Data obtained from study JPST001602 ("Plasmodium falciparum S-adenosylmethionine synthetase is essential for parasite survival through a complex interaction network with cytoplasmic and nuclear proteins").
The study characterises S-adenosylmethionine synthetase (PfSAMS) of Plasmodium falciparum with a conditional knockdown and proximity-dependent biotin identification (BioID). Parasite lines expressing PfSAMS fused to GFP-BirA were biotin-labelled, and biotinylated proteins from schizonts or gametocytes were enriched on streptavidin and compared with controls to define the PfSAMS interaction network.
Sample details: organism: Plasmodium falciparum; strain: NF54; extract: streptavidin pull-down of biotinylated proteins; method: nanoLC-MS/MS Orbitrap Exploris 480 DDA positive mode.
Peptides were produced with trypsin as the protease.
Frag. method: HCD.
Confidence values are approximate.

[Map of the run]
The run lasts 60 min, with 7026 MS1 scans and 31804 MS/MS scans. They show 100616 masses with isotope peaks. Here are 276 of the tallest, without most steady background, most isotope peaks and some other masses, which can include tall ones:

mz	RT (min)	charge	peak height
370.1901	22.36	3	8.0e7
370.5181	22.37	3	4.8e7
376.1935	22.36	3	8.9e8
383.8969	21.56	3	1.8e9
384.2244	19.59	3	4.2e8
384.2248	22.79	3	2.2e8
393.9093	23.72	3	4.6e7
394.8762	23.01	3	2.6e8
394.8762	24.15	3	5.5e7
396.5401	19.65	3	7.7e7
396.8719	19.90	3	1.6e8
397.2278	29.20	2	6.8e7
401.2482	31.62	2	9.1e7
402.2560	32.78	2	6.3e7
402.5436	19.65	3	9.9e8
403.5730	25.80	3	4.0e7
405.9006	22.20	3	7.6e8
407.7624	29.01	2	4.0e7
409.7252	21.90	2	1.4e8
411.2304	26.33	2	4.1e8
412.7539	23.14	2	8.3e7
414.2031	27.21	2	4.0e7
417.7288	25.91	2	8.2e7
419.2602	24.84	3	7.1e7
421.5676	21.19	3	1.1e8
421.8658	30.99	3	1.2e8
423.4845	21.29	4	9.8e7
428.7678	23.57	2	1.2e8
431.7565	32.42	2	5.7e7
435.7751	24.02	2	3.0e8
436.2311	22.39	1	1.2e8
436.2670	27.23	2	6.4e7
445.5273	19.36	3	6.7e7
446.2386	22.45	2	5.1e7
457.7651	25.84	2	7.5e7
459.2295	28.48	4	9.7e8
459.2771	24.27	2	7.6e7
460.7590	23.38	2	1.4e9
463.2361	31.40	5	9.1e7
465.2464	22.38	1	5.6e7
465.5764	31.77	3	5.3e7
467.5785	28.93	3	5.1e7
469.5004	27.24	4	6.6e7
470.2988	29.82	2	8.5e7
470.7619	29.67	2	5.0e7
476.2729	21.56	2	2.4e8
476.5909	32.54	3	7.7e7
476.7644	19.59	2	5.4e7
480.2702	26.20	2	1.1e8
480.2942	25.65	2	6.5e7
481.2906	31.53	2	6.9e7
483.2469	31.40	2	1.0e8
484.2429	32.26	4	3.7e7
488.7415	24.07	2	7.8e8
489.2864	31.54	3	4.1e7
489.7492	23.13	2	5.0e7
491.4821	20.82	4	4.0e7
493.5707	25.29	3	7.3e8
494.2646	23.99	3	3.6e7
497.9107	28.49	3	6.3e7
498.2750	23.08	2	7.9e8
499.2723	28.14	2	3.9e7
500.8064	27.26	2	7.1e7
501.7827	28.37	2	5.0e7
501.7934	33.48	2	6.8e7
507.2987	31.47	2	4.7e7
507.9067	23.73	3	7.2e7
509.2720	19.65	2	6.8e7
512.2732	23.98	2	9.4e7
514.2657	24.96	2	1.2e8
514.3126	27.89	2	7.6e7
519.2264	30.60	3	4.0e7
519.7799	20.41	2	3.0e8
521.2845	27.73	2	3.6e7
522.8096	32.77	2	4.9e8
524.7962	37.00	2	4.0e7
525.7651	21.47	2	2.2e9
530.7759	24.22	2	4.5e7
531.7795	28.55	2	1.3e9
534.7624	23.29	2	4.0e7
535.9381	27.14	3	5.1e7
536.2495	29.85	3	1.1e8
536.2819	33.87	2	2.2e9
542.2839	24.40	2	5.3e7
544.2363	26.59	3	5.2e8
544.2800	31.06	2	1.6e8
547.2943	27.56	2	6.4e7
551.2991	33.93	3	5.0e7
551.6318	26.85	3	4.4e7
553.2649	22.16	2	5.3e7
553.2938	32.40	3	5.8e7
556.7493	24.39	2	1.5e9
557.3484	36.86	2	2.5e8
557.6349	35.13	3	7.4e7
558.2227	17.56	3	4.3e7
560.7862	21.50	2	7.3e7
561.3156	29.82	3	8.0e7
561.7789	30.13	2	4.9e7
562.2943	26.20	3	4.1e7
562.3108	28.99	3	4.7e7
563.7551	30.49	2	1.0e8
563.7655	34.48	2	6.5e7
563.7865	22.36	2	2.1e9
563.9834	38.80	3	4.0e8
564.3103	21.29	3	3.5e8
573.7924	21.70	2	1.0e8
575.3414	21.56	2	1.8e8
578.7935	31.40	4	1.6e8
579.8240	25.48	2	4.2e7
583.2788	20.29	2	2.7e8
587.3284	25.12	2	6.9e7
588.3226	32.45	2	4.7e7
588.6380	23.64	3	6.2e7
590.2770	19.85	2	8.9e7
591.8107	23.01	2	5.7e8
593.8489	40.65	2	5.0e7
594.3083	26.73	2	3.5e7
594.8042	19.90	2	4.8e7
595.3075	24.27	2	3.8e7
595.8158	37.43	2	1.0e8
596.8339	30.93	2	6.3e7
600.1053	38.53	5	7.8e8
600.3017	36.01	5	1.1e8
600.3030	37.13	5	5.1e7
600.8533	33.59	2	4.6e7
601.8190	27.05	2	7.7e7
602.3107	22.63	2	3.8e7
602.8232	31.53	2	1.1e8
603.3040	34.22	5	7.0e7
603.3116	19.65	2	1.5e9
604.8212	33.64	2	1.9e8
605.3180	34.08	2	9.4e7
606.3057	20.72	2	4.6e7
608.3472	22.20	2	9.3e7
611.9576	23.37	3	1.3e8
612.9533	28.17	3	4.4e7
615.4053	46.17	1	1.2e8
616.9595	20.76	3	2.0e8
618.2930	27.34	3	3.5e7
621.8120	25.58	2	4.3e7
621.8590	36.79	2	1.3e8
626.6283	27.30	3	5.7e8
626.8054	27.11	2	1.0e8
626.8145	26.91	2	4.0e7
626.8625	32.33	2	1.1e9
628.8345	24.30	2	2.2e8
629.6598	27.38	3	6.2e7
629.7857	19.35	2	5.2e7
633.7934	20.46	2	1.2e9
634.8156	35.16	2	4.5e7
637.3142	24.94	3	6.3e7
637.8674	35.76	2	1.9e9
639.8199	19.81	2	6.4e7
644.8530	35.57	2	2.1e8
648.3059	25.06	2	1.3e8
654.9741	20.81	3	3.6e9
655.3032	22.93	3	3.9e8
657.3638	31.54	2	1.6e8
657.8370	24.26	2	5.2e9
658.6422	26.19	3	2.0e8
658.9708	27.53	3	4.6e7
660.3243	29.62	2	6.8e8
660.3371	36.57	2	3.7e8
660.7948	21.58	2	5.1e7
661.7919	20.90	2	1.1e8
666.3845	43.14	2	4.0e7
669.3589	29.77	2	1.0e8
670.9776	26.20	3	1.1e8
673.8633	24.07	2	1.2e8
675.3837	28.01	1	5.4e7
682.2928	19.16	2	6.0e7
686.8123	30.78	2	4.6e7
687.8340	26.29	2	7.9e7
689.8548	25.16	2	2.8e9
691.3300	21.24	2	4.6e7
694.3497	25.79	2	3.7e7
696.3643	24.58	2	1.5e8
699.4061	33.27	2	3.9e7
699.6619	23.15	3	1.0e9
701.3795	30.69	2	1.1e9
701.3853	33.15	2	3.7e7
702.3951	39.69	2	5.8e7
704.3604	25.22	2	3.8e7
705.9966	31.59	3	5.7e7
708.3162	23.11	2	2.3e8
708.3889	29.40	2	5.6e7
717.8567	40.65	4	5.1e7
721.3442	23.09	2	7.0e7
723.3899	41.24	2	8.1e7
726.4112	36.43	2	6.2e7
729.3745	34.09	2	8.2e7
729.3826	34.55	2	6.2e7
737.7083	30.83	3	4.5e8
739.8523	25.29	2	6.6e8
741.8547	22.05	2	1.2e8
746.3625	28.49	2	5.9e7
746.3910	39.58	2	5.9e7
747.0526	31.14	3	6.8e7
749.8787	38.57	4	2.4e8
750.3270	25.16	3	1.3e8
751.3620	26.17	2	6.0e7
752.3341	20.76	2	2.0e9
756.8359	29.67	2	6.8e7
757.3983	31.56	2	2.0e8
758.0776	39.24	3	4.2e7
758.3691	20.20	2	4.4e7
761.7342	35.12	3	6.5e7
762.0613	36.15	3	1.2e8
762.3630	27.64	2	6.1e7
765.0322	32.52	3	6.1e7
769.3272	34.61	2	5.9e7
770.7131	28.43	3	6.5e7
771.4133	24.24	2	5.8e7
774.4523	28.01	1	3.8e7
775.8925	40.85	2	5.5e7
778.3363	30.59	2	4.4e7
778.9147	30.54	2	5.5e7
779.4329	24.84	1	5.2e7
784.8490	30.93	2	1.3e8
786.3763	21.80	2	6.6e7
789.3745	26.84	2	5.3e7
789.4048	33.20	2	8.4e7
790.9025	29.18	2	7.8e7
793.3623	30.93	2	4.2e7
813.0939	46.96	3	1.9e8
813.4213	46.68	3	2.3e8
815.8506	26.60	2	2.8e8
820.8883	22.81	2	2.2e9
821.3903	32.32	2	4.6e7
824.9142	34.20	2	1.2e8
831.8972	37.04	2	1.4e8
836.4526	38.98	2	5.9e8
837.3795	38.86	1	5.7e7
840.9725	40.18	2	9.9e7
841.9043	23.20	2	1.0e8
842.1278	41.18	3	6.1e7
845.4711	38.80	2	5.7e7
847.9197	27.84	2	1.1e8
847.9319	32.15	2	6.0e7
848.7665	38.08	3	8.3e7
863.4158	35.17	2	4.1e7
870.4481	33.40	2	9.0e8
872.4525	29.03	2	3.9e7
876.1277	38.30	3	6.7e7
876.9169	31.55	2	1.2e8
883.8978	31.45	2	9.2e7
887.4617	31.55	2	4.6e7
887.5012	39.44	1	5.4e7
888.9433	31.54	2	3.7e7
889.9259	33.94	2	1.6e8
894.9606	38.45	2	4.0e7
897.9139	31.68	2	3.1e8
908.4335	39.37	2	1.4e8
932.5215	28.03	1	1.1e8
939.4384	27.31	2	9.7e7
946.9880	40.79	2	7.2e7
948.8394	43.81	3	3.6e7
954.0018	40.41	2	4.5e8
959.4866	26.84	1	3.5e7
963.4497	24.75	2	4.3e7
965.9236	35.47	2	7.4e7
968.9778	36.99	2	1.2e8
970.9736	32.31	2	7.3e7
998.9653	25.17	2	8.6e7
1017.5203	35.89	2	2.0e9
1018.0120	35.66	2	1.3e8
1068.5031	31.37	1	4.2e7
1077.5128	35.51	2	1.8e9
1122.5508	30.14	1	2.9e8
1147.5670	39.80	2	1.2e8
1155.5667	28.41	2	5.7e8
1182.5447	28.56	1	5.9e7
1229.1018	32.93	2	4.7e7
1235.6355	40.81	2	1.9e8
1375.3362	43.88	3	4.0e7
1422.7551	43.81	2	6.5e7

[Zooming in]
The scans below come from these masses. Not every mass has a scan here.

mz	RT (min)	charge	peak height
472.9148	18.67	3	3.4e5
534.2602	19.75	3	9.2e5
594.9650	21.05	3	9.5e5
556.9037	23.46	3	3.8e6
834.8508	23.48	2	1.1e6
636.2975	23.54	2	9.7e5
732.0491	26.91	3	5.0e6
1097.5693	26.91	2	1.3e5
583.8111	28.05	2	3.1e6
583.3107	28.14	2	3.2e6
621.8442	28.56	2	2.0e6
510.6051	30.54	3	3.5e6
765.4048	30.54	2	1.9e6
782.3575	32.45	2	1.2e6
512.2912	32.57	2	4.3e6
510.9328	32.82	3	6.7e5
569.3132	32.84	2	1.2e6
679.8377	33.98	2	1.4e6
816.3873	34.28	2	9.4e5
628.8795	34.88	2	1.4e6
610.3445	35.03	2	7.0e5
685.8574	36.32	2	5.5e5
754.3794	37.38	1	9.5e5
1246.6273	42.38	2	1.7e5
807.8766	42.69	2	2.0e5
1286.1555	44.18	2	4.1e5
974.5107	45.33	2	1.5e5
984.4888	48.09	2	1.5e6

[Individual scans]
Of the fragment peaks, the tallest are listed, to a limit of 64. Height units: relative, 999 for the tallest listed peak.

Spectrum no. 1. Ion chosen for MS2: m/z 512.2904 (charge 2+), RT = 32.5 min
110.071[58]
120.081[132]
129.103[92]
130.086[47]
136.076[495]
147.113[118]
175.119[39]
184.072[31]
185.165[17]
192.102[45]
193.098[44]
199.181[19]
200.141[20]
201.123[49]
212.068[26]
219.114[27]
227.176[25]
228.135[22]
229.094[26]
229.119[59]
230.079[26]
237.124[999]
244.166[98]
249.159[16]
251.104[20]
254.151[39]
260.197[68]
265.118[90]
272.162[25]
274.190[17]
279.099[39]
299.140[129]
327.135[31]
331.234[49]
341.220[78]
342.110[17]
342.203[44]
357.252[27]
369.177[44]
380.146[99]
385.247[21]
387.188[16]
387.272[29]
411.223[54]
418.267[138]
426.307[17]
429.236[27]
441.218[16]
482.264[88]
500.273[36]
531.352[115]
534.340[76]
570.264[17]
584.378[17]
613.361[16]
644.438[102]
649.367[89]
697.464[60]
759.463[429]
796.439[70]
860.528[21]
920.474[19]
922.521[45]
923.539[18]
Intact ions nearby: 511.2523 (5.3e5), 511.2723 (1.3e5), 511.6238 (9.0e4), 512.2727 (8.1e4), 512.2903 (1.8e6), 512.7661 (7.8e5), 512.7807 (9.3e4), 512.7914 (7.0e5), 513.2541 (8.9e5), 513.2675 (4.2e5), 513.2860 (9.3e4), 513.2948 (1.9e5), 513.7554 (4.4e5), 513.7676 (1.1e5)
Ranked matches:
1. TYDIISALK 99%
Peak annotations: 237.124 -> a2; 136.076 -> immonium Y; 759.463 -> y7; 418.267 -> y4; 147.113 -> y1; 531.352 -> y5; 644.438 -> y6; 380.146 -> b3; 129.103 -> y1-18; 265.118 -> b2; 260.197 -> y2; 229.119 -> internal DI; 201.123 -> y4-17^2+; 331.234 -> y3; 130.086 -> y1-17; 922.521 -> y8; 342.203 -> internal DII; 254.151 -> internal ISA-18; 279.099 -> internal YD; 429.236 -> internal DIIS; 272.162 -> internal ISA; 227.176 -> internal II; 385.247 -> internal IISA; 251.104 -> internal YD-28; 199.181 -> internal II-28
Probable second peptide in the scan: NNFDFLVR [z=2] - 175.119 -> y1; 229.094 -> b2; 274.190 -> y2; 387.272 -> y3; 534.340 -> y4; 649.367 -> y5; 796.439 -> y6

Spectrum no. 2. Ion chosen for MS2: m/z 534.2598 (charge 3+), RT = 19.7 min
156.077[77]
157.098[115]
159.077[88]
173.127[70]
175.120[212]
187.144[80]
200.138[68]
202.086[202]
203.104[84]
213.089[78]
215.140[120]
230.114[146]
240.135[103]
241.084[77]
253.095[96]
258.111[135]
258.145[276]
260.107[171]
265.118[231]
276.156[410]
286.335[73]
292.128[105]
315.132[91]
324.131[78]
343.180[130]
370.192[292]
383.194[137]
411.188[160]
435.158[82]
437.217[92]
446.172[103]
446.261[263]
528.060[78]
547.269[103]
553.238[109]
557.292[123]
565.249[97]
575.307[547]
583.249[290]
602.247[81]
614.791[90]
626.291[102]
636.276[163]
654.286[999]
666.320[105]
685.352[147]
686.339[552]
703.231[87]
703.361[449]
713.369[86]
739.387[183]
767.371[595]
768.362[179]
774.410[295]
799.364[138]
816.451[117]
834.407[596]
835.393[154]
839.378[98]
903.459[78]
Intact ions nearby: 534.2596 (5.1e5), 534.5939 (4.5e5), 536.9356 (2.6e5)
Ranked matches:
1. TTQHDAIMQEGIEK 99%
Peak annotations: 654.286 -> b6; 834.407 -> y7; 767.371 -> b7; 686.339 -> y6-17; 575.307 -> y5; 703.361 -> y6; 276.156 -> y2; 583.249 -> b5; 258.145 -> y2-18; 446.261 -> y4; 260.107 -> internal MQ; 636.276 -> b6-18; 685.352 -> y6-18; 230.114 -> internal TQ; 258.111 -> internal QE; 343.180 -> y6-18^2+; 557.292 -> y5-18; 292.128 -> b5^2+; 446.172 -> internal MQEG; 626.291 -> a6; 253.095 -> internal HD; 437.217 -> internal HDAI; 315.132 -> internal QEG; 203.104 -> b2; 324.131 -> internal HDA

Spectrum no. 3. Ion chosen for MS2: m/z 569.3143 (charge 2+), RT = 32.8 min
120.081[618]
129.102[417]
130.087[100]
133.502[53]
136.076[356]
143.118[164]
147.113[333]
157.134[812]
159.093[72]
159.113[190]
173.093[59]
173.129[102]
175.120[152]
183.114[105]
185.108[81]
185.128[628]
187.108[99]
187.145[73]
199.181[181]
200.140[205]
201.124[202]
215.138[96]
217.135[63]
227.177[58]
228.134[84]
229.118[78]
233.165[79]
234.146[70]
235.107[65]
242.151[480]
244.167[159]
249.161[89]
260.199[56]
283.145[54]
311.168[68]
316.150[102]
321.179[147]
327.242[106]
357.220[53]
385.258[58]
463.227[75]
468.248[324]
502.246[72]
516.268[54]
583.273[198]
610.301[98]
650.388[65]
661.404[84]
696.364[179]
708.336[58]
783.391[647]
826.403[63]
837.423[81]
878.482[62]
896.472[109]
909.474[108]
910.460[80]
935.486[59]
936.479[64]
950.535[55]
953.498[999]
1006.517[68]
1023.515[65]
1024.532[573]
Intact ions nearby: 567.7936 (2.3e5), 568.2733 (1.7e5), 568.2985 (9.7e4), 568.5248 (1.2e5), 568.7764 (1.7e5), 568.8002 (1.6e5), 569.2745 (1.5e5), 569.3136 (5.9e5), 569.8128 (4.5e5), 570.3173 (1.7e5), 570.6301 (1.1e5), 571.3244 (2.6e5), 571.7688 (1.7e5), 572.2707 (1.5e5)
Ranked matches:
1. IAGLSLDFSSK 99%
Peak annotations: 953.498 -> y9; 157.134 -> a2; 783.391 -> y7; 185.128 -> b2; 120.081 -> immonium F; 1024.532 -> y10; 242.151 -> b3; 129.102 -> y1-18; 147.113 -> y1; 468.248 -> y4; 201.124 -> internal LS; 583.273 -> y5; 696.364 -> y6; 321.179 -> y3; 896.472 -> y8; 183.114 -> internal LS-18; 173.129 -> internal LS-28; 316.150 -> internal SLD; 130.087 -> y1-17; 229.118 -> internal LD; 234.146 -> y2; 1006.517 -> y10-18; 235.107 -> internal FS; 936.479 -> y9-17; 935.486 -> y9-18

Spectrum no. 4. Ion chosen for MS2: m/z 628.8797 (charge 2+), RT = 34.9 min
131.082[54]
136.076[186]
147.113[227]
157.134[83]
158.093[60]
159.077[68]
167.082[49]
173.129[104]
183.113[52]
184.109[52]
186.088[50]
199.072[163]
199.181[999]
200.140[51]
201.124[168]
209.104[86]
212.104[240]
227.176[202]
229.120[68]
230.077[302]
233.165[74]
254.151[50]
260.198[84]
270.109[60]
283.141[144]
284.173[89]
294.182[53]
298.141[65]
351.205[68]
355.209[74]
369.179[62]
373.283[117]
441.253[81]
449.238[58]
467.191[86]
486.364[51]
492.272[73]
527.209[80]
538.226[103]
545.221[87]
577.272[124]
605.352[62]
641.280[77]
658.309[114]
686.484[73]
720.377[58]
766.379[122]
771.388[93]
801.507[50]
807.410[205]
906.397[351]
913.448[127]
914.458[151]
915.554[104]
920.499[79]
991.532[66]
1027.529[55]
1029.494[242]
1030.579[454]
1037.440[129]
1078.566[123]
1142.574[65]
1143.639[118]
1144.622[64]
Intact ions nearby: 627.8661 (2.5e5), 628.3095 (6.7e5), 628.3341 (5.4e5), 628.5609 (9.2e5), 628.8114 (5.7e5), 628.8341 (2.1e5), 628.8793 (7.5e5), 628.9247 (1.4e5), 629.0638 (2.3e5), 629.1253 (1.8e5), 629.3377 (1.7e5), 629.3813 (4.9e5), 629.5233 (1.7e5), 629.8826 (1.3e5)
Ranked matches:
1. IIDNDSLILLK 99%
Peak annotations: 199.181 -> a2; 1030.579 -> y9; 147.113 -> y1; 227.176 -> b2; 373.283 -> y3; 658.309 -> b6; 915.554 -> y8; 771.388 -> b7; 260.198 -> y2; 641.280 -> b6-17; 686.484 -> y6; 486.364 -> y4; 801.507 -> y7

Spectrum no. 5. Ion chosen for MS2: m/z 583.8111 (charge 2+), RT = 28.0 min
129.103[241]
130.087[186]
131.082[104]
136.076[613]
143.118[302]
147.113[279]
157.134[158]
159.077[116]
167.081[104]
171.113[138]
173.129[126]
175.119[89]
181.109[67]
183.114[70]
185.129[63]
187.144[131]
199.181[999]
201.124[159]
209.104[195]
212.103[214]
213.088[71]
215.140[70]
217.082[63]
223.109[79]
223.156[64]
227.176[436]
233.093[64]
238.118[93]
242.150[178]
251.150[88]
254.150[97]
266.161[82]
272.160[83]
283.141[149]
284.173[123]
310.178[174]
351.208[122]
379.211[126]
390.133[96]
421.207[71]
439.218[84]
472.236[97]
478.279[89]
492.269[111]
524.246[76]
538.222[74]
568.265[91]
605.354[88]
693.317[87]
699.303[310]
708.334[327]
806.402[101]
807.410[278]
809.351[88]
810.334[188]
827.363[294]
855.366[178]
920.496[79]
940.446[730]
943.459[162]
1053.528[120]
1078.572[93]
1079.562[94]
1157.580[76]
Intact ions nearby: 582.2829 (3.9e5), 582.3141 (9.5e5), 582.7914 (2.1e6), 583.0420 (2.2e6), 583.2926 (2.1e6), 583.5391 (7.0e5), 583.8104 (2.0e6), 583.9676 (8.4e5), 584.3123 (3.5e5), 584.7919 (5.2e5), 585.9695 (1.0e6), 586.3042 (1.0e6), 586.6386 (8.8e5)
Ranked matches:
1. IIIQMEEYK 99%
Peak annotations: 199.181 -> a2; 940.446 -> y7; 136.076 -> immonium Y; 227.176 -> b2; 699.303 -> y5; 827.363 -> y6; 147.113 -> y1; 129.103 -> y1-18; 810.334 -> y6-17; 130.087 -> y1-17; 242.150 -> internal IQ; 310.178 -> y2; 1053.528 -> y8; 390.133 -> internal MEE; 568.265 -> y4; 809.351 -> y6-18; 439.218 -> y3; 421.207 -> y3-18

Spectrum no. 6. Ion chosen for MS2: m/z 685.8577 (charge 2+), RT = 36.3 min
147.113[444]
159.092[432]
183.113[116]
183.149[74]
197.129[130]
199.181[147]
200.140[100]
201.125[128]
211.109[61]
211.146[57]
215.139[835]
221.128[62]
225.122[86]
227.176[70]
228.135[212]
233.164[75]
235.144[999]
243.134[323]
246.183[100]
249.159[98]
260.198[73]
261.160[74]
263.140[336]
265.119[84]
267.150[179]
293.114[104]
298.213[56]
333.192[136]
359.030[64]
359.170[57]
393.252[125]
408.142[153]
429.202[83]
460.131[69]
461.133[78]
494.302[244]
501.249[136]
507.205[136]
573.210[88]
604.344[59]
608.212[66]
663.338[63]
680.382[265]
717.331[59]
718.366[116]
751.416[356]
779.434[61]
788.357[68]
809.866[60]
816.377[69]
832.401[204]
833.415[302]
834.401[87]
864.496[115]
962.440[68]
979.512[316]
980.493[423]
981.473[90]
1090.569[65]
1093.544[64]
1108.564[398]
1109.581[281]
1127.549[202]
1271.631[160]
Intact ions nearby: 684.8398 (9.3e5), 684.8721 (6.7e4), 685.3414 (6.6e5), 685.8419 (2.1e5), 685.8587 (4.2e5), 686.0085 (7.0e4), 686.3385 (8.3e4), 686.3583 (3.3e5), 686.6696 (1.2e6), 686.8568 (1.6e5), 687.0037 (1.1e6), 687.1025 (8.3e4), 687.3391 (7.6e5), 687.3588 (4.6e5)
Ranked matches:
1. VYEDIAWTFVK 99%
Peak annotations: 235.144 -> a2; 147.113 -> y1; 159.092 -> immonium W; 1108.564 -> y9; 751.416 -> y6; 263.140 -> b2; 979.512 -> y8; 680.382 -> y5; 494.302 -> y4; 1271.631 -> y10; 408.142 -> internal YED; 507.205 -> b4; 393.252 -> y3; 864.496 -> y7; 293.114 -> internal YE; 246.183 -> y2; 265.119 -> internal YE-28; 429.202 -> internal EDIA; 1090.569 -> y9-18; 663.338 -> y5-17; 359.170 -> internal AWT

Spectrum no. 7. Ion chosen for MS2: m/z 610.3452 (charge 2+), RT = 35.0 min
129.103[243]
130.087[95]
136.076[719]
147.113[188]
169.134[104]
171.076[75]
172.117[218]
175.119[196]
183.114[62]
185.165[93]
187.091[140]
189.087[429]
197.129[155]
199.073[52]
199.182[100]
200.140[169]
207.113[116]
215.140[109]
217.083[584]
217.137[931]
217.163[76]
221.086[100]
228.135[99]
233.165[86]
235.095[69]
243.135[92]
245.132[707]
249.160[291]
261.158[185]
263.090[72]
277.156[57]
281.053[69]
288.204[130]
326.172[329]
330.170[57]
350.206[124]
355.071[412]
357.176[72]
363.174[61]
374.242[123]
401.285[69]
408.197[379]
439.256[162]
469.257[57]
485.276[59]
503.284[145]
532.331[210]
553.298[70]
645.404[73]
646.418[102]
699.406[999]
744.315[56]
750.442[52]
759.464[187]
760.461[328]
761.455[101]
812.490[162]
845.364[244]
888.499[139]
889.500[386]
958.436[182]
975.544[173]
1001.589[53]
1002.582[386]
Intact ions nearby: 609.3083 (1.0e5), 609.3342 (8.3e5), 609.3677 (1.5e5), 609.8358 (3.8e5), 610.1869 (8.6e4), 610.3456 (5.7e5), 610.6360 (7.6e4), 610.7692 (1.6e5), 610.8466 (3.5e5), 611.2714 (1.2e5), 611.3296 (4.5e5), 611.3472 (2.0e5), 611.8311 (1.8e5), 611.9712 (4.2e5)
Ranked matches:
1. MLYIPVEINK 99%
Peak annotations: 699.406 -> y6; 217.137 -> a2; 136.076 -> immonium Y; 245.132 -> b2; 408.197 -> b3; 326.172 -> internal PVE; 129.103 -> y1-18; 147.113 -> y1; 261.158 -> y2; 812.490 -> y7; 439.256 -> internal IPVE; 503.284 -> y4; 350.206 -> y6^2+; 374.242 -> y3; 130.087 -> y1-17; 357.176 -> internal EIN; 553.298 -> internal PVEIN; 485.276 -> y4-18

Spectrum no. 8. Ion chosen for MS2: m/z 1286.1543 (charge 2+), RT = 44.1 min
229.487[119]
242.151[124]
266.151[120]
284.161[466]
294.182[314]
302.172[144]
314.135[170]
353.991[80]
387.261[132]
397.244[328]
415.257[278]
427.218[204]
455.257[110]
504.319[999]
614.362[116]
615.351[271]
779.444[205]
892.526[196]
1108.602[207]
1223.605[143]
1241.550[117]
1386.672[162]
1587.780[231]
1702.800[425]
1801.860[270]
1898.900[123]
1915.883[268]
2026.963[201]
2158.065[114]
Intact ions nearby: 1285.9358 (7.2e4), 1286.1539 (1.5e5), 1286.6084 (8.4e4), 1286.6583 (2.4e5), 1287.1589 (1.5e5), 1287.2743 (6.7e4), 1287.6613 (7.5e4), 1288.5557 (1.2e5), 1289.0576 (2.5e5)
Ranked matches:
1. ITSILQNVDSNYDTDLFQPIFK 99%
Peak annotations: 504.319 -> y4; 284.161 -> b3-18; 1702.800 -> y14; 397.244 -> b4-18; 294.182 -> y2; 415.257 -> b4; 615.351 -> y5-17; 1801.860 -> y15; 1915.883 -> y16; 1587.780 -> y13; 1108.602 -> y9; 779.444 -> y6; 2026.963 -> y17-17; 892.526 -> y7; 1386.672 -> y11; 302.172 -> b3; 387.261 -> a4; 242.151 -> internal LQ; 1898.900 -> y16-17

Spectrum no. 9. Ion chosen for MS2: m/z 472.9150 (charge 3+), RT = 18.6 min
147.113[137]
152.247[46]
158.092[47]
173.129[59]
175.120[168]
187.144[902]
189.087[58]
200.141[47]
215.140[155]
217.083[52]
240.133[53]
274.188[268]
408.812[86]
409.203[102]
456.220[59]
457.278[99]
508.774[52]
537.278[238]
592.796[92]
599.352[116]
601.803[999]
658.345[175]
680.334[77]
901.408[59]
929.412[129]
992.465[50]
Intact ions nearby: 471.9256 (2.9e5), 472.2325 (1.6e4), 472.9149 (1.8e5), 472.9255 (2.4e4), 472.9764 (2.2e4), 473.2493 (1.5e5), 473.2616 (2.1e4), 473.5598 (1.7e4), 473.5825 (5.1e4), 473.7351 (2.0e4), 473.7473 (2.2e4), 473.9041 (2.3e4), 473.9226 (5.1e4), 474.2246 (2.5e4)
Ranked matches:
1. TLEGC(cam)TRPVEVR 99%
Peak annotations: 601.803 -> y10^2+; 187.144 -> a2; 274.188 -> y2; 537.278 -> y9^2+; 658.345 -> y11^2+; 175.120 -> y1; 215.140 -> b2; 599.352 -> y5; 592.796 -> y10-18^2+; 508.774 -> y8^2+; 158.092 -> y1-17

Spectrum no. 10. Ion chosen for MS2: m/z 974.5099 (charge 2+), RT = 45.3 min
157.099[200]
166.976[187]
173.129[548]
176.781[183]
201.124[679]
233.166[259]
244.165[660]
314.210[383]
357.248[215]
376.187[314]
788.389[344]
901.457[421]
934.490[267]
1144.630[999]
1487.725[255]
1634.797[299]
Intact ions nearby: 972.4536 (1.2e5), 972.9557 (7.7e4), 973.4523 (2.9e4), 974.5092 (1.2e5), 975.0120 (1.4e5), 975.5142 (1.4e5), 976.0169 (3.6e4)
Ranked matches:
1. SIIFDNNPLSDFVELPK 99%
Peak annotations: 1144.630 -> y10; 201.124 -> b2; 244.165 -> y2; 173.129 -> a2; 901.457 -> b8; 314.210 -> b3; 376.187 -> internal IFD; 1634.797 -> y14; 934.490 -> y8; 1487.725 -> y13; 357.248 -> y3

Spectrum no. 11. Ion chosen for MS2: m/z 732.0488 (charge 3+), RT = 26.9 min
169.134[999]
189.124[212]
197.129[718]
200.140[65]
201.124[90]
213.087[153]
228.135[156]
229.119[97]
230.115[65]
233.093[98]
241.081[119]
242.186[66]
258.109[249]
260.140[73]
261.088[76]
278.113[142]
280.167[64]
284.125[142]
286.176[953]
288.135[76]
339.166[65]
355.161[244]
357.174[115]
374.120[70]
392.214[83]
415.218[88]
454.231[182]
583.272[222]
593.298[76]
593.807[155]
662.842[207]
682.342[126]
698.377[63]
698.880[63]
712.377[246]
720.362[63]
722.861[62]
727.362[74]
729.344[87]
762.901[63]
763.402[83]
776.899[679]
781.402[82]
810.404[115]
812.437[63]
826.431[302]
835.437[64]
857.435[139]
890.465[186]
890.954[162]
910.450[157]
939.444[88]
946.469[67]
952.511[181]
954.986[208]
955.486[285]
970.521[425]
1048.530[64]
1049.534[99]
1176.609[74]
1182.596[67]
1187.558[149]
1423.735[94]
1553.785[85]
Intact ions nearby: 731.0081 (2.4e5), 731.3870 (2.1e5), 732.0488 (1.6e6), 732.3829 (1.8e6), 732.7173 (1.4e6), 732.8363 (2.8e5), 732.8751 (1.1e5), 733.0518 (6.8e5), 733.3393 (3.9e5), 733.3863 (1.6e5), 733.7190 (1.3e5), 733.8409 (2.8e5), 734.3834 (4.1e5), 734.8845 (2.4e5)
Ranked matches:
1. LKDEENKIPDAAVEVQEPVA 99%
Peak annotations: 169.134 -> internal PV-28; 286.176 -> y3; 197.129 -> internal PV; 776.899 -> b14^2+; 970.521 -> b8; 826.431 -> b15^2+; 955.486 -> b17^2+ isotope; 258.109 -> internal QE; 712.377 -> b13^2+; 355.161 -> internal QEP; 583.272 -> internal PDAAVE; 189.124 -> y2; 954.986 -> b17^2+; 662.842 -> b12^2+; 890.465 -> b16^2+; 454.231 -> internal VQEP; 952.511 -> b8-18; 910.450 -> y17-18^2+; 228.135 -> internal VQ; 213.087 -> internal PD; 284.125 -> internal PDA; 857.435 -> b7; 229.119 -> internal VE; 1423.735 -> b13; 201.124 -> internal VE-28; 415.218 -> y4; 729.344 -> b6; 374.120 -> internal DEE; 1182.596 -> b10; 946.469 -> b17-17^2+; 242.186 -> b2; 200.140 -> internal VQ-28; 230.115 -> internal QE-28

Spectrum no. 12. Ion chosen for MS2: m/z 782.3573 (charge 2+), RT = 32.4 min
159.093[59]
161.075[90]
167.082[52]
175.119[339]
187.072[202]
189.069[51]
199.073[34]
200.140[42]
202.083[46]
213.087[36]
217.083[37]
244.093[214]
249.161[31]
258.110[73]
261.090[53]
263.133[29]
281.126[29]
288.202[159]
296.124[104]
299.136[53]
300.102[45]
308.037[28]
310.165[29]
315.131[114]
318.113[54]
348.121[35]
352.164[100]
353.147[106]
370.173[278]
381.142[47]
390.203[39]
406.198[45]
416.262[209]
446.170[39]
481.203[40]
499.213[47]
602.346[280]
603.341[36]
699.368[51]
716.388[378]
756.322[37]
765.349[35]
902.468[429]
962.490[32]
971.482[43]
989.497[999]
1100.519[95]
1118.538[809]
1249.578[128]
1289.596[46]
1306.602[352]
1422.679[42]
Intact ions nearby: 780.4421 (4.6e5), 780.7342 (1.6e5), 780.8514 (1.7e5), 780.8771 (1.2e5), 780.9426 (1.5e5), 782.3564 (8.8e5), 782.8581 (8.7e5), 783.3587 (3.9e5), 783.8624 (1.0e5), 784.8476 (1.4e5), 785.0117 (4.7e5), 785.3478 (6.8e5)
Ranked matches:
1. AGEGMESWNWQIR 99%
Peak annotations: 989.497 -> y7; 1118.538 -> y8; 902.468 -> y6; 716.388 -> y5; 1306.602 -> y10; 175.119 -> y1; 602.346 -> y4; 244.093 -> internal GEG; 416.262 -> y3; 187.072 -> internal GE; 288.202 -> y2; 1249.578 -> y9; 315.131 -> b4; 1100.519 -> y8-18; 161.075 -> internal GM-28; 258.110 -> b3; 159.093 -> immonium W; 318.113 -> internal EGM; 261.090 -> internal ME; 189.069 -> internal GM; 699.368 -> y5-17; 1289.596 -> y10-17; 300.102 -> internal EGM-18; 971.482 -> y7-18; 446.170 -> b5; 217.083 -> internal ES; 348.121 -> internal MES; 199.073 -> internal ES-18

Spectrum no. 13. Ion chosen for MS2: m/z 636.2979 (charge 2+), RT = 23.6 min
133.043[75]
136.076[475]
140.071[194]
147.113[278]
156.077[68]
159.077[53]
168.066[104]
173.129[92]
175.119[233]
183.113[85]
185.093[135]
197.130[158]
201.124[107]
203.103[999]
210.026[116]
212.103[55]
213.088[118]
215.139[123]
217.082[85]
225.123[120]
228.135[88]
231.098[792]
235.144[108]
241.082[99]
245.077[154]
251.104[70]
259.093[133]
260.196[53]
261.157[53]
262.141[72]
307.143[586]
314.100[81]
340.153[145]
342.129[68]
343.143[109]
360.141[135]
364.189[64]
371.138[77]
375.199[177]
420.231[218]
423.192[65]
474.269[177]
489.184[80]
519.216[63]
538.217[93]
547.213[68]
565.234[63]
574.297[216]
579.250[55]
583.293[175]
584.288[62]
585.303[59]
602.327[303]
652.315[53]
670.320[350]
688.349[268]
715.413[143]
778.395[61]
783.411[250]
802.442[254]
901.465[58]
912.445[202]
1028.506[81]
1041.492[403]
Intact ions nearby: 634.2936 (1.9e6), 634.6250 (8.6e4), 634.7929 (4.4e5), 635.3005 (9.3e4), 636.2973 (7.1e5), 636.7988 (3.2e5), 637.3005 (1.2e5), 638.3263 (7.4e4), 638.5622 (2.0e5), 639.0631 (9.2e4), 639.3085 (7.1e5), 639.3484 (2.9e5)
Ranked matches:
1. TEEELSYIC(cam)K 99%
Peak annotations: 203.103 -> a2; 231.098 -> b2; 307.143 -> y2; 136.076 -> immonium Y; 1041.492 -> y8; 670.320 -> y5; 147.113 -> y1; 783.411 -> y6; 420.231 -> y3; 912.445 -> y7; 583.293 -> y4; 360.141 -> b3; 259.093 -> internal EE; 213.088 -> b2-18; 201.124 -> internal LS; 241.082 -> internal EE-18; 173.129 -> internal LS-28; 183.113 -> internal LS-18; 489.184 -> b4; 133.043 -> immonium C(cam); 251.104 -> internal SY; 342.129 -> b3-18; 364.189 -> internal LSY; 652.315 -> y5-18

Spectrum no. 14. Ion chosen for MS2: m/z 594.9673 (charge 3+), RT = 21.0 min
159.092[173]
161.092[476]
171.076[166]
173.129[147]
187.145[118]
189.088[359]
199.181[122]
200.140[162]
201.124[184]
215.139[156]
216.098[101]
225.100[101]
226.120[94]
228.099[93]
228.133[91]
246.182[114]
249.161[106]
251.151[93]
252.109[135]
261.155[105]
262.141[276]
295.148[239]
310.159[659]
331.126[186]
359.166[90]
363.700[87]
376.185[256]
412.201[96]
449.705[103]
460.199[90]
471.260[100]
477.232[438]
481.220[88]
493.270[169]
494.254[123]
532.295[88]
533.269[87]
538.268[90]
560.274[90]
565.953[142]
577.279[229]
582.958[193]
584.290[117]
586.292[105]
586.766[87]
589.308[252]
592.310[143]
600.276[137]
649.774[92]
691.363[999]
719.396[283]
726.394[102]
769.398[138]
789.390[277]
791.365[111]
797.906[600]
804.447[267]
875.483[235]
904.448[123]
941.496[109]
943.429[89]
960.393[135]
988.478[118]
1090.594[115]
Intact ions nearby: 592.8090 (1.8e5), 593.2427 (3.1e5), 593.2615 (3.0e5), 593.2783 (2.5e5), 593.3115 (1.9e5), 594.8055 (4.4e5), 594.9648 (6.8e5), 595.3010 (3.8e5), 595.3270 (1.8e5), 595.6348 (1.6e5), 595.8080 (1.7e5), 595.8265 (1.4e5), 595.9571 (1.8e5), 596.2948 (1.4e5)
Ranked matches:
1. STGK(bio)QNHITITNDK 90%
Peak annotations: 691.363 -> y6; 797.906 -> y12^2+; 161.092 -> a2; 477.232 -> y4; 189.088 -> b2; 789.390 -> y12-17^2+; 262.141 -> y2; 804.447 -> y7; 376.185 -> y3; 331.126 -> internal TND; 171.076 -> b2-18; 215.139 -> internal IT; 592.310 -> y10^2+; 565.953 -> y13^3+; 769.398 -> y11^2+; 600.276 -> b4; 252.109 -> internal NH; 187.145 -> internal IT-28; 941.496 -> y8; 216.098 -> internal TN; 471.260 -> y8^2+; 412.201 -> internal GK(bio); 251.151 -> internal HI; 228.099 -> b3-18; 460.199 -> y4-17; 481.220 -> b7-18^2+

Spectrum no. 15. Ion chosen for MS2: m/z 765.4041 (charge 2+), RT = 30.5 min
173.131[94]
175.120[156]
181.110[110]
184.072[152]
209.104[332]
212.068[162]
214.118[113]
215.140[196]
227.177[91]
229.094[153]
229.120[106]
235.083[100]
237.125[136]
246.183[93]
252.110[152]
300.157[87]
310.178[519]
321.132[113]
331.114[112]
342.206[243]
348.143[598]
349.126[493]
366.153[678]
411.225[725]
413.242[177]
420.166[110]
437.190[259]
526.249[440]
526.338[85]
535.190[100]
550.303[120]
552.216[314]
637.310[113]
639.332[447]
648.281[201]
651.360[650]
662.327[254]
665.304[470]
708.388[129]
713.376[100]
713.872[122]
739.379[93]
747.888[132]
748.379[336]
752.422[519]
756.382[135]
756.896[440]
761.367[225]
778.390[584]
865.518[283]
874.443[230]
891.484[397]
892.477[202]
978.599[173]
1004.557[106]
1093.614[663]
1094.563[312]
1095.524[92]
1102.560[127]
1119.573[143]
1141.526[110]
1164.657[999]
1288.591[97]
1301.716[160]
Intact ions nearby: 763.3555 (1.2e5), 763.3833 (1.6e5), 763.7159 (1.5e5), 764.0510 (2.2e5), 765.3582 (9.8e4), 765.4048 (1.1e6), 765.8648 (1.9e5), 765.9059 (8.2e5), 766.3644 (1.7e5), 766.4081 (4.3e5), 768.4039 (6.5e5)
Ranked matches:
1. NNHADLILLDTYK 99%
Peak annotations: 1164.657 -> y10; 411.225 -> y3; 366.153 -> b3; 1093.614 -> y9; 651.360 -> y11^2+; 348.143 -> b3-18; 778.390 -> b7; 310.178 -> y2; 752.422 -> y6; 349.126 -> b3-17; 665.304 -> b6; 639.332 -> y5; 756.896 -> p-17^2+; 526.249 -> y4; 891.484 -> b8; 209.104 -> internal HA; 552.216 -> b5; 865.518 -> y7; 437.190 -> b4; 342.206 -> internal DLI; 874.443 -> b8-17; 761.367 -> b7-17; 648.281 -> b6-17; 413.242 -> internal ADLI; 978.599 -> y8; 212.068 -> b2-17; 1301.716 -> y11; 229.094 -> b2; 252.110 -> internal NH; 1119.573 -> b10; 708.388 -> y12^2+; 1102.560 -> b10-17; 637.310 -> a6; 181.110 -> internal HA-28; 420.166 -> b4-17; 229.120 -> internal DL; 1004.557 -> b9; 535.190 -> b5-17; 227.177 -> internal LI; 300.157 -> internal ADL

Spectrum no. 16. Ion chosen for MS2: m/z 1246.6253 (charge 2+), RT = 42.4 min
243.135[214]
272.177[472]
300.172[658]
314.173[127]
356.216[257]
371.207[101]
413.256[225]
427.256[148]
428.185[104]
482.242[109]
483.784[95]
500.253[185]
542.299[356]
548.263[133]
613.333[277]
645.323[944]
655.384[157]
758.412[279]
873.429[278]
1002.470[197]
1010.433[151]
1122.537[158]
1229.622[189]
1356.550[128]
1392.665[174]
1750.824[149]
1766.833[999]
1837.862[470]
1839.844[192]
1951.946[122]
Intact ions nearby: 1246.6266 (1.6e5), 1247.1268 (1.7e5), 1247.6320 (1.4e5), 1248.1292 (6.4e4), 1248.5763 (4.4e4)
Ranked matches:
1. WLLEIAPNYYNLEDLPNSEAK 99%
Peak annotations: 1766.833 -> y15; 645.323 -> y6; 300.172 -> b2; 272.177 -> a2; 1837.862 -> y16; 542.299 -> b4; 758.412 -> y7; 873.429 -> y8; 356.216 -> internal LLE; 413.256 -> b3; 243.135 -> internal LE; 1002.470 -> y9; 1392.665 -> y12; 655.384 -> b5; 427.256 -> internal LEIA; 548.263 -> y5; 314.173 -> internal EIA

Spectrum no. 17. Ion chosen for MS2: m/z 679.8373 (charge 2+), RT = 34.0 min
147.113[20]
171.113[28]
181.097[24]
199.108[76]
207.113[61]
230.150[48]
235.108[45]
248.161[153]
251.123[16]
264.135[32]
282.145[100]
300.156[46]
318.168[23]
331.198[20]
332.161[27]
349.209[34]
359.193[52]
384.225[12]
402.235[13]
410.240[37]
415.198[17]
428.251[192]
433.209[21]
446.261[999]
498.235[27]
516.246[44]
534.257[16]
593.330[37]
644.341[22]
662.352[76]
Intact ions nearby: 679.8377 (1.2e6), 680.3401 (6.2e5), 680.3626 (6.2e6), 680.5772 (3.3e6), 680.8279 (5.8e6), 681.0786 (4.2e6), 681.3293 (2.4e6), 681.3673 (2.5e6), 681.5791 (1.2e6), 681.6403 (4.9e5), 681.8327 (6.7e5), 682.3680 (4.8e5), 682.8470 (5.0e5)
Ranked matches:
1. MFESIDIQTFK 60%
Peak annotations: 147.113 -> y1; 251.123 -> a2

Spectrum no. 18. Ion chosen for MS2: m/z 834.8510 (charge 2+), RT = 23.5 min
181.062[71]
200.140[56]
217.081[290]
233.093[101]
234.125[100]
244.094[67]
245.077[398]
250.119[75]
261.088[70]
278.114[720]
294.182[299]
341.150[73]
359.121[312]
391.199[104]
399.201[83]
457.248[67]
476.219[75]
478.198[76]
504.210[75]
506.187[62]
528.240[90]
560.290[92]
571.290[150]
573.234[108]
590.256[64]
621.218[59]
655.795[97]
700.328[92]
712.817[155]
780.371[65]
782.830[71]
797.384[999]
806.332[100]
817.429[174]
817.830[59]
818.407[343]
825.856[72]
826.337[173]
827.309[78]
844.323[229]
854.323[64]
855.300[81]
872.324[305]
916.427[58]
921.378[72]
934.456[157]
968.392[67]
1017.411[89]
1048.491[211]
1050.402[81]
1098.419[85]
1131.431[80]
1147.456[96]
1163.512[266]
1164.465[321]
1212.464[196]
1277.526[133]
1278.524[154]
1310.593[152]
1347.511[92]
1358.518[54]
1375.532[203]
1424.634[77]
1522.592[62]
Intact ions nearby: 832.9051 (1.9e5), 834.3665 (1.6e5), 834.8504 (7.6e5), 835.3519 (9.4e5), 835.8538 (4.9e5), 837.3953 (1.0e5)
Ranked matches:
1. DENFDNHPENYFK 99%
Peak annotations: 797.384 -> y6; 278.114 -> internal NY; 245.077 -> b2; 359.121 -> b3; 872.324 -> b7; 294.182 -> y2; 217.081 -> a2; 1163.512 -> y9; 844.323 -> a7; 1048.491 -> y8; 1375.532 -> b11; 1212.464 -> b10; 826.337 -> p-17^2+; 934.456 -> y7; 712.817 -> y11^2+; 1310.593 -> y10; 571.290 -> y4; 655.795 -> y10^2+; 700.328 -> y5; 1098.419 -> b9; 399.201 -> y6^2+; 855.300 -> b7-17; 1424.634 -> y11; 478.198 -> a4; 250.119 -> internal NY-28; 504.210 -> internal PENY; 341.150 -> internal PEN; 825.856 -> p-18^2+; 457.248 -> y3; 244.094 -> internal EN; 780.371 -> y6-17; 854.323 -> b7-18; 506.187 -> b4; 1522.592 -> b12; 621.218 -> b5; 916.427 -> y7-18; 1358.518 -> b11-17

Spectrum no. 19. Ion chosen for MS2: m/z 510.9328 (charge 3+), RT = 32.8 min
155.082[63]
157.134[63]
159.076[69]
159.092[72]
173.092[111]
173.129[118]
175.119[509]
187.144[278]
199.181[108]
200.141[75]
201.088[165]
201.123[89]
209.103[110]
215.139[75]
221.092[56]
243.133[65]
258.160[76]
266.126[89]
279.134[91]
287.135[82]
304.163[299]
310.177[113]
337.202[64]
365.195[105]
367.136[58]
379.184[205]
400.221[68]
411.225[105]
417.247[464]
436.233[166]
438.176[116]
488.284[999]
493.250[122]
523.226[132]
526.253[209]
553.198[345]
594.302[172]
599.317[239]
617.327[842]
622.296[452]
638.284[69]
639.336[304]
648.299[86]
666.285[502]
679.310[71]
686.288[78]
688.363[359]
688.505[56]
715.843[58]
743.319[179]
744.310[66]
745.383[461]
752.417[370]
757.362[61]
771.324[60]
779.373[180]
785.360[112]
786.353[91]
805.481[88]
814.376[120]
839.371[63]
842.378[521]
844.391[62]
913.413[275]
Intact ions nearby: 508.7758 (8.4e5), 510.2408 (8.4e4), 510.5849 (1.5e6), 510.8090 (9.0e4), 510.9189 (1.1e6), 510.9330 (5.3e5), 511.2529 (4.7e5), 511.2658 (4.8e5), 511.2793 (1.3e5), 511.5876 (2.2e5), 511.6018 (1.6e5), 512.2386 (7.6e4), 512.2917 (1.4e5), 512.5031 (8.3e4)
Relative to scan 15, this peptide measures about 0.98 Da heavier. Shared peaks include that scan's y2, y3, y4, y5 and y6. Moved by the same mass: scan 15's b3 to 367.136, b4 to 438.176, b5 to 553.198, b6 to 666.285, b7 to 779.373.
Ranked matches:
1. N(deam)NHADLILLDTYK 55%
2. NN(deam)HADLILLDTYK 45%
The fragments leave the site open.
Peak annotations (top candidate): 666.285 -> b6; 752.417 -> y6; 553.198 -> b5; 639.336 -> y5; 526.253 -> y4; 779.373 -> b7; 438.176 -> b4; 310.177 -> y2; 411.225 -> y3; 367.136 -> b3

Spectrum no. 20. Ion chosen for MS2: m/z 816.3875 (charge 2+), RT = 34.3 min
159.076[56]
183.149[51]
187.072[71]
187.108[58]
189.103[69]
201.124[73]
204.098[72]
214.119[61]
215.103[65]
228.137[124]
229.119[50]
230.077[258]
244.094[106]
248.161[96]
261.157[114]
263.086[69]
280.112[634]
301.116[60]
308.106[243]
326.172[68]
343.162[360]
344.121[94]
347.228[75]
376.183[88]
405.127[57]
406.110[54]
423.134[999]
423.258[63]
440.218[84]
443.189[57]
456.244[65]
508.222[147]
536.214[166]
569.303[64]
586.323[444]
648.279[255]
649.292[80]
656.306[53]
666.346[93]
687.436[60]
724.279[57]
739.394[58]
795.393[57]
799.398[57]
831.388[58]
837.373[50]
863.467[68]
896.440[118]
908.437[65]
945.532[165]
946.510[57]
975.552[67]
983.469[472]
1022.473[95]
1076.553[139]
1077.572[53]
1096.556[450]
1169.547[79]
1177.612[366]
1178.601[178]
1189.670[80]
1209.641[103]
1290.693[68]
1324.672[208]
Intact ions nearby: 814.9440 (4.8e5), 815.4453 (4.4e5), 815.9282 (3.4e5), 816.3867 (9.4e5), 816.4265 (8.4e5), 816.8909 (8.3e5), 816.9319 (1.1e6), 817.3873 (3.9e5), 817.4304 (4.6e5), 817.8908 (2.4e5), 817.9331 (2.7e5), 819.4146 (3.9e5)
Ranked matches:
1. C(cam)FDILSTENEYIK 99%
Peak annotations: 423.134 -> b3; 280.112 -> a2; 983.469 -> y8; 1096.556 -> y9; 308.106 -> b2; 1324.672 -> y11; 536.214 -> b4; 508.222 -> a4; 896.440 -> y7; 244.094 -> internal EN; 1209.641 -> y10; 666.346 -> y5; 649.292 -> b5; 201.124 -> internal LS; 423.258 -> y3; 795.393 -> y6; 405.127 -> b3-18; 229.119 -> internal DI; 837.373 -> b7
Probable second peptide in the scan: DNNVNVIYIPLDNK [z=2] - 230.077 -> b2; 261.157 -> y2; 344.121 -> b3; 376.183 -> y3; 443.189 -> b4; 586.323 -> y5; 975.552 -> y8

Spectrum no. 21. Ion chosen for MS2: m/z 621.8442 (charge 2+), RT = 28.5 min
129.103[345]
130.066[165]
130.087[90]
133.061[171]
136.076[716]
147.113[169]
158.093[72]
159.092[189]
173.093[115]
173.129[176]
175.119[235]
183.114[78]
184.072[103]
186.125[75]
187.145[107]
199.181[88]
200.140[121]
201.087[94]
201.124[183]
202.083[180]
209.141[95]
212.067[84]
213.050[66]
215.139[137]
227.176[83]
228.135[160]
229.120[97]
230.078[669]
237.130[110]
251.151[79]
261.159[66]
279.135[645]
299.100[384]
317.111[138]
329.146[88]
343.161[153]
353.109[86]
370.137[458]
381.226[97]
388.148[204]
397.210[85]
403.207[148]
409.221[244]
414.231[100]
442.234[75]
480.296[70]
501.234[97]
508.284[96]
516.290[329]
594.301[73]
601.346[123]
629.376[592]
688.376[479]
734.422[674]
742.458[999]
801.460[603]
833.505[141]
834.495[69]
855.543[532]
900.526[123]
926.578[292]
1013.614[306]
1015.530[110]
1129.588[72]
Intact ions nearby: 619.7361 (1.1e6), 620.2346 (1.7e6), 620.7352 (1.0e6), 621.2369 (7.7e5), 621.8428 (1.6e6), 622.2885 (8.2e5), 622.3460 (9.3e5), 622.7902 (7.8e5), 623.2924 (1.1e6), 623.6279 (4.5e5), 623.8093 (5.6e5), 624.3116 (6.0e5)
Ranked matches:
1. NDSAIIILNNR 99%
Peak annotations: 742.458 -> y6; 230.078 -> b2; 629.376 -> y5; 855.543 -> y7; 370.137 -> b4-18; 299.100 -> b3-18; 516.290 -> y4; 1013.614 -> y9; 926.578 -> y8; 175.119 -> y1; 388.148 -> b4; 202.083 -> a2; 228.135 -> internal LN; 403.207 -> y3; 317.111 -> b3; 200.140 -> internal LN-28; 501.234 -> b5; 199.181 -> internal II-28; 212.067 -> b2-18; 227.176 -> internal II; 158.093 -> y1-17; 213.050 -> b2-17

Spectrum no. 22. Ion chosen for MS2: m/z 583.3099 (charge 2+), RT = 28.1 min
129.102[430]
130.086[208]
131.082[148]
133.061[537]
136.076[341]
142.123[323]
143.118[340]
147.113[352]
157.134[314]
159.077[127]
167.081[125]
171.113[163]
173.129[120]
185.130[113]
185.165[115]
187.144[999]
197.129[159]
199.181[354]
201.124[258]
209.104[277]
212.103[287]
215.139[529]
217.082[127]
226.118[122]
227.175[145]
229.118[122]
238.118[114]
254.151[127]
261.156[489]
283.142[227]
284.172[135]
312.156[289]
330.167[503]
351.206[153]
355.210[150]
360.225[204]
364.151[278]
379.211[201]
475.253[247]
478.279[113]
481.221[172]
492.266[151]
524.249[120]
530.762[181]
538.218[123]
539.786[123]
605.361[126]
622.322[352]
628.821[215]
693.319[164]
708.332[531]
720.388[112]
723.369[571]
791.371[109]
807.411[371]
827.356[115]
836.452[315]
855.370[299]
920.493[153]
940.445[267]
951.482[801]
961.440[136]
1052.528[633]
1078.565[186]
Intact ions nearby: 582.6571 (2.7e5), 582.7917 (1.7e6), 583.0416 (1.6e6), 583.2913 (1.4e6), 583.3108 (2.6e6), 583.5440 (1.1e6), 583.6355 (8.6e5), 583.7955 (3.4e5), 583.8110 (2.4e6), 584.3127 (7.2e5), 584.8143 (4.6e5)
Ranked matches:
1. ITDLTFDVNK 99%
Peak annotations: 187.144 -> a2; 951.482 -> y8; 1052.528 -> y9; 723.369 -> y6; 215.139 -> b2; 330.167 -> b3; 261.156 -> y2; 129.102 -> y1-18; 147.113 -> y1; 622.322 -> y5; 836.452 -> y7; 312.156 -> b3-18; 364.151 -> internal TFD; 475.253 -> y4; 130.086 -> y1-17; 360.225 -> y3; 197.129 -> b2-18

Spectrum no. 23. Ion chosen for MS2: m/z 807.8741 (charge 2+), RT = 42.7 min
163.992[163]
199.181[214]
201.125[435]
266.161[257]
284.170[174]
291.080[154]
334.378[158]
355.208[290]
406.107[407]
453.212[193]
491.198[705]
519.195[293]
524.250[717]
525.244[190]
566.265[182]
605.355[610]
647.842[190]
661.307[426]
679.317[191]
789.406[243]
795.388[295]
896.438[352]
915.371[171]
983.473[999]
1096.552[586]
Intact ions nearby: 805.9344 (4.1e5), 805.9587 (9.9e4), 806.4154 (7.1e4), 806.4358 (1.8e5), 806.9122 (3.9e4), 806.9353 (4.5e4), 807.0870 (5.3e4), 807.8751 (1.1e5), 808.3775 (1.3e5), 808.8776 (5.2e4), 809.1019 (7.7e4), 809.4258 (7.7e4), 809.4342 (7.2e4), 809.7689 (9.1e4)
Relative to scan 20, the neutral mass is about 17.03 Da lighter. The peaks in common include scan 20's y6, y7, y8 and y9. Moved by the same mass: scan 20's b2 to 291.080, b3 to 406.107, b4 to 519.195.
Ranked matches:
1. C(pyrocam)FDILSTENEYIK 75%
Peak annotations: 983.473 -> y8; 491.198 -> a4; 1096.552 -> y9; 406.107 -> b3; 896.438 -> y7; 795.388 -> y6; 519.195 -> b4; 291.080 -> b2

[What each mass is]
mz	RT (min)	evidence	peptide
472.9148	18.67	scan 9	TLEGC(cam)TRPVEVR
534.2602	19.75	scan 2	TTQHDAIMQEGIEK
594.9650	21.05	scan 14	STGK(bio)QNHITITNDK
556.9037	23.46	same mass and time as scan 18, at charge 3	DENFDNHPENYFK
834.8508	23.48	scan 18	DENFDNHPENYFK
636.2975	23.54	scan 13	TEEELSYIC(cam)K
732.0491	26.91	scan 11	LKDEENKIPDAAVEVQEPVA
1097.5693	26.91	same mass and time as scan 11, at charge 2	LKDEENKIPDAAVEVQEPVA
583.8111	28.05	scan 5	IIIQMEEYK
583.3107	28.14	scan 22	ITDLTFDVNK
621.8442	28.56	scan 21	NDSAIIILNNR
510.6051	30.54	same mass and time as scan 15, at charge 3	NNHADLILLDTYK
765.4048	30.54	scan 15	NNHADLILLDTYK
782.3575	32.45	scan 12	AGEGMESWNWQIR
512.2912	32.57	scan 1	TYDIISALK
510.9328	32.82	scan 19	N(deam)NHADLILLDTYK (site uncertain)
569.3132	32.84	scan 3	IAGLSLDFSSK
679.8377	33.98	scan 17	MFESIDIQTFK (uncertain)
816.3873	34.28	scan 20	C(cam)FDILSTENEYIK
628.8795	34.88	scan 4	IIDNDSLILLK
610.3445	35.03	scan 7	MLYIPVEINK
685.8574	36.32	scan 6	VYEDIAWTFVK
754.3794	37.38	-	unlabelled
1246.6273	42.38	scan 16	WLLEIAPNYYNLEDLPNSEAK
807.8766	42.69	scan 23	C(pyrocam)FDILSTENEYIK (uncertain)
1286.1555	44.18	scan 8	ITSILQNVDSNYDTDLFQPIFK
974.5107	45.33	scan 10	SIIFDNNPLSDFVELPK
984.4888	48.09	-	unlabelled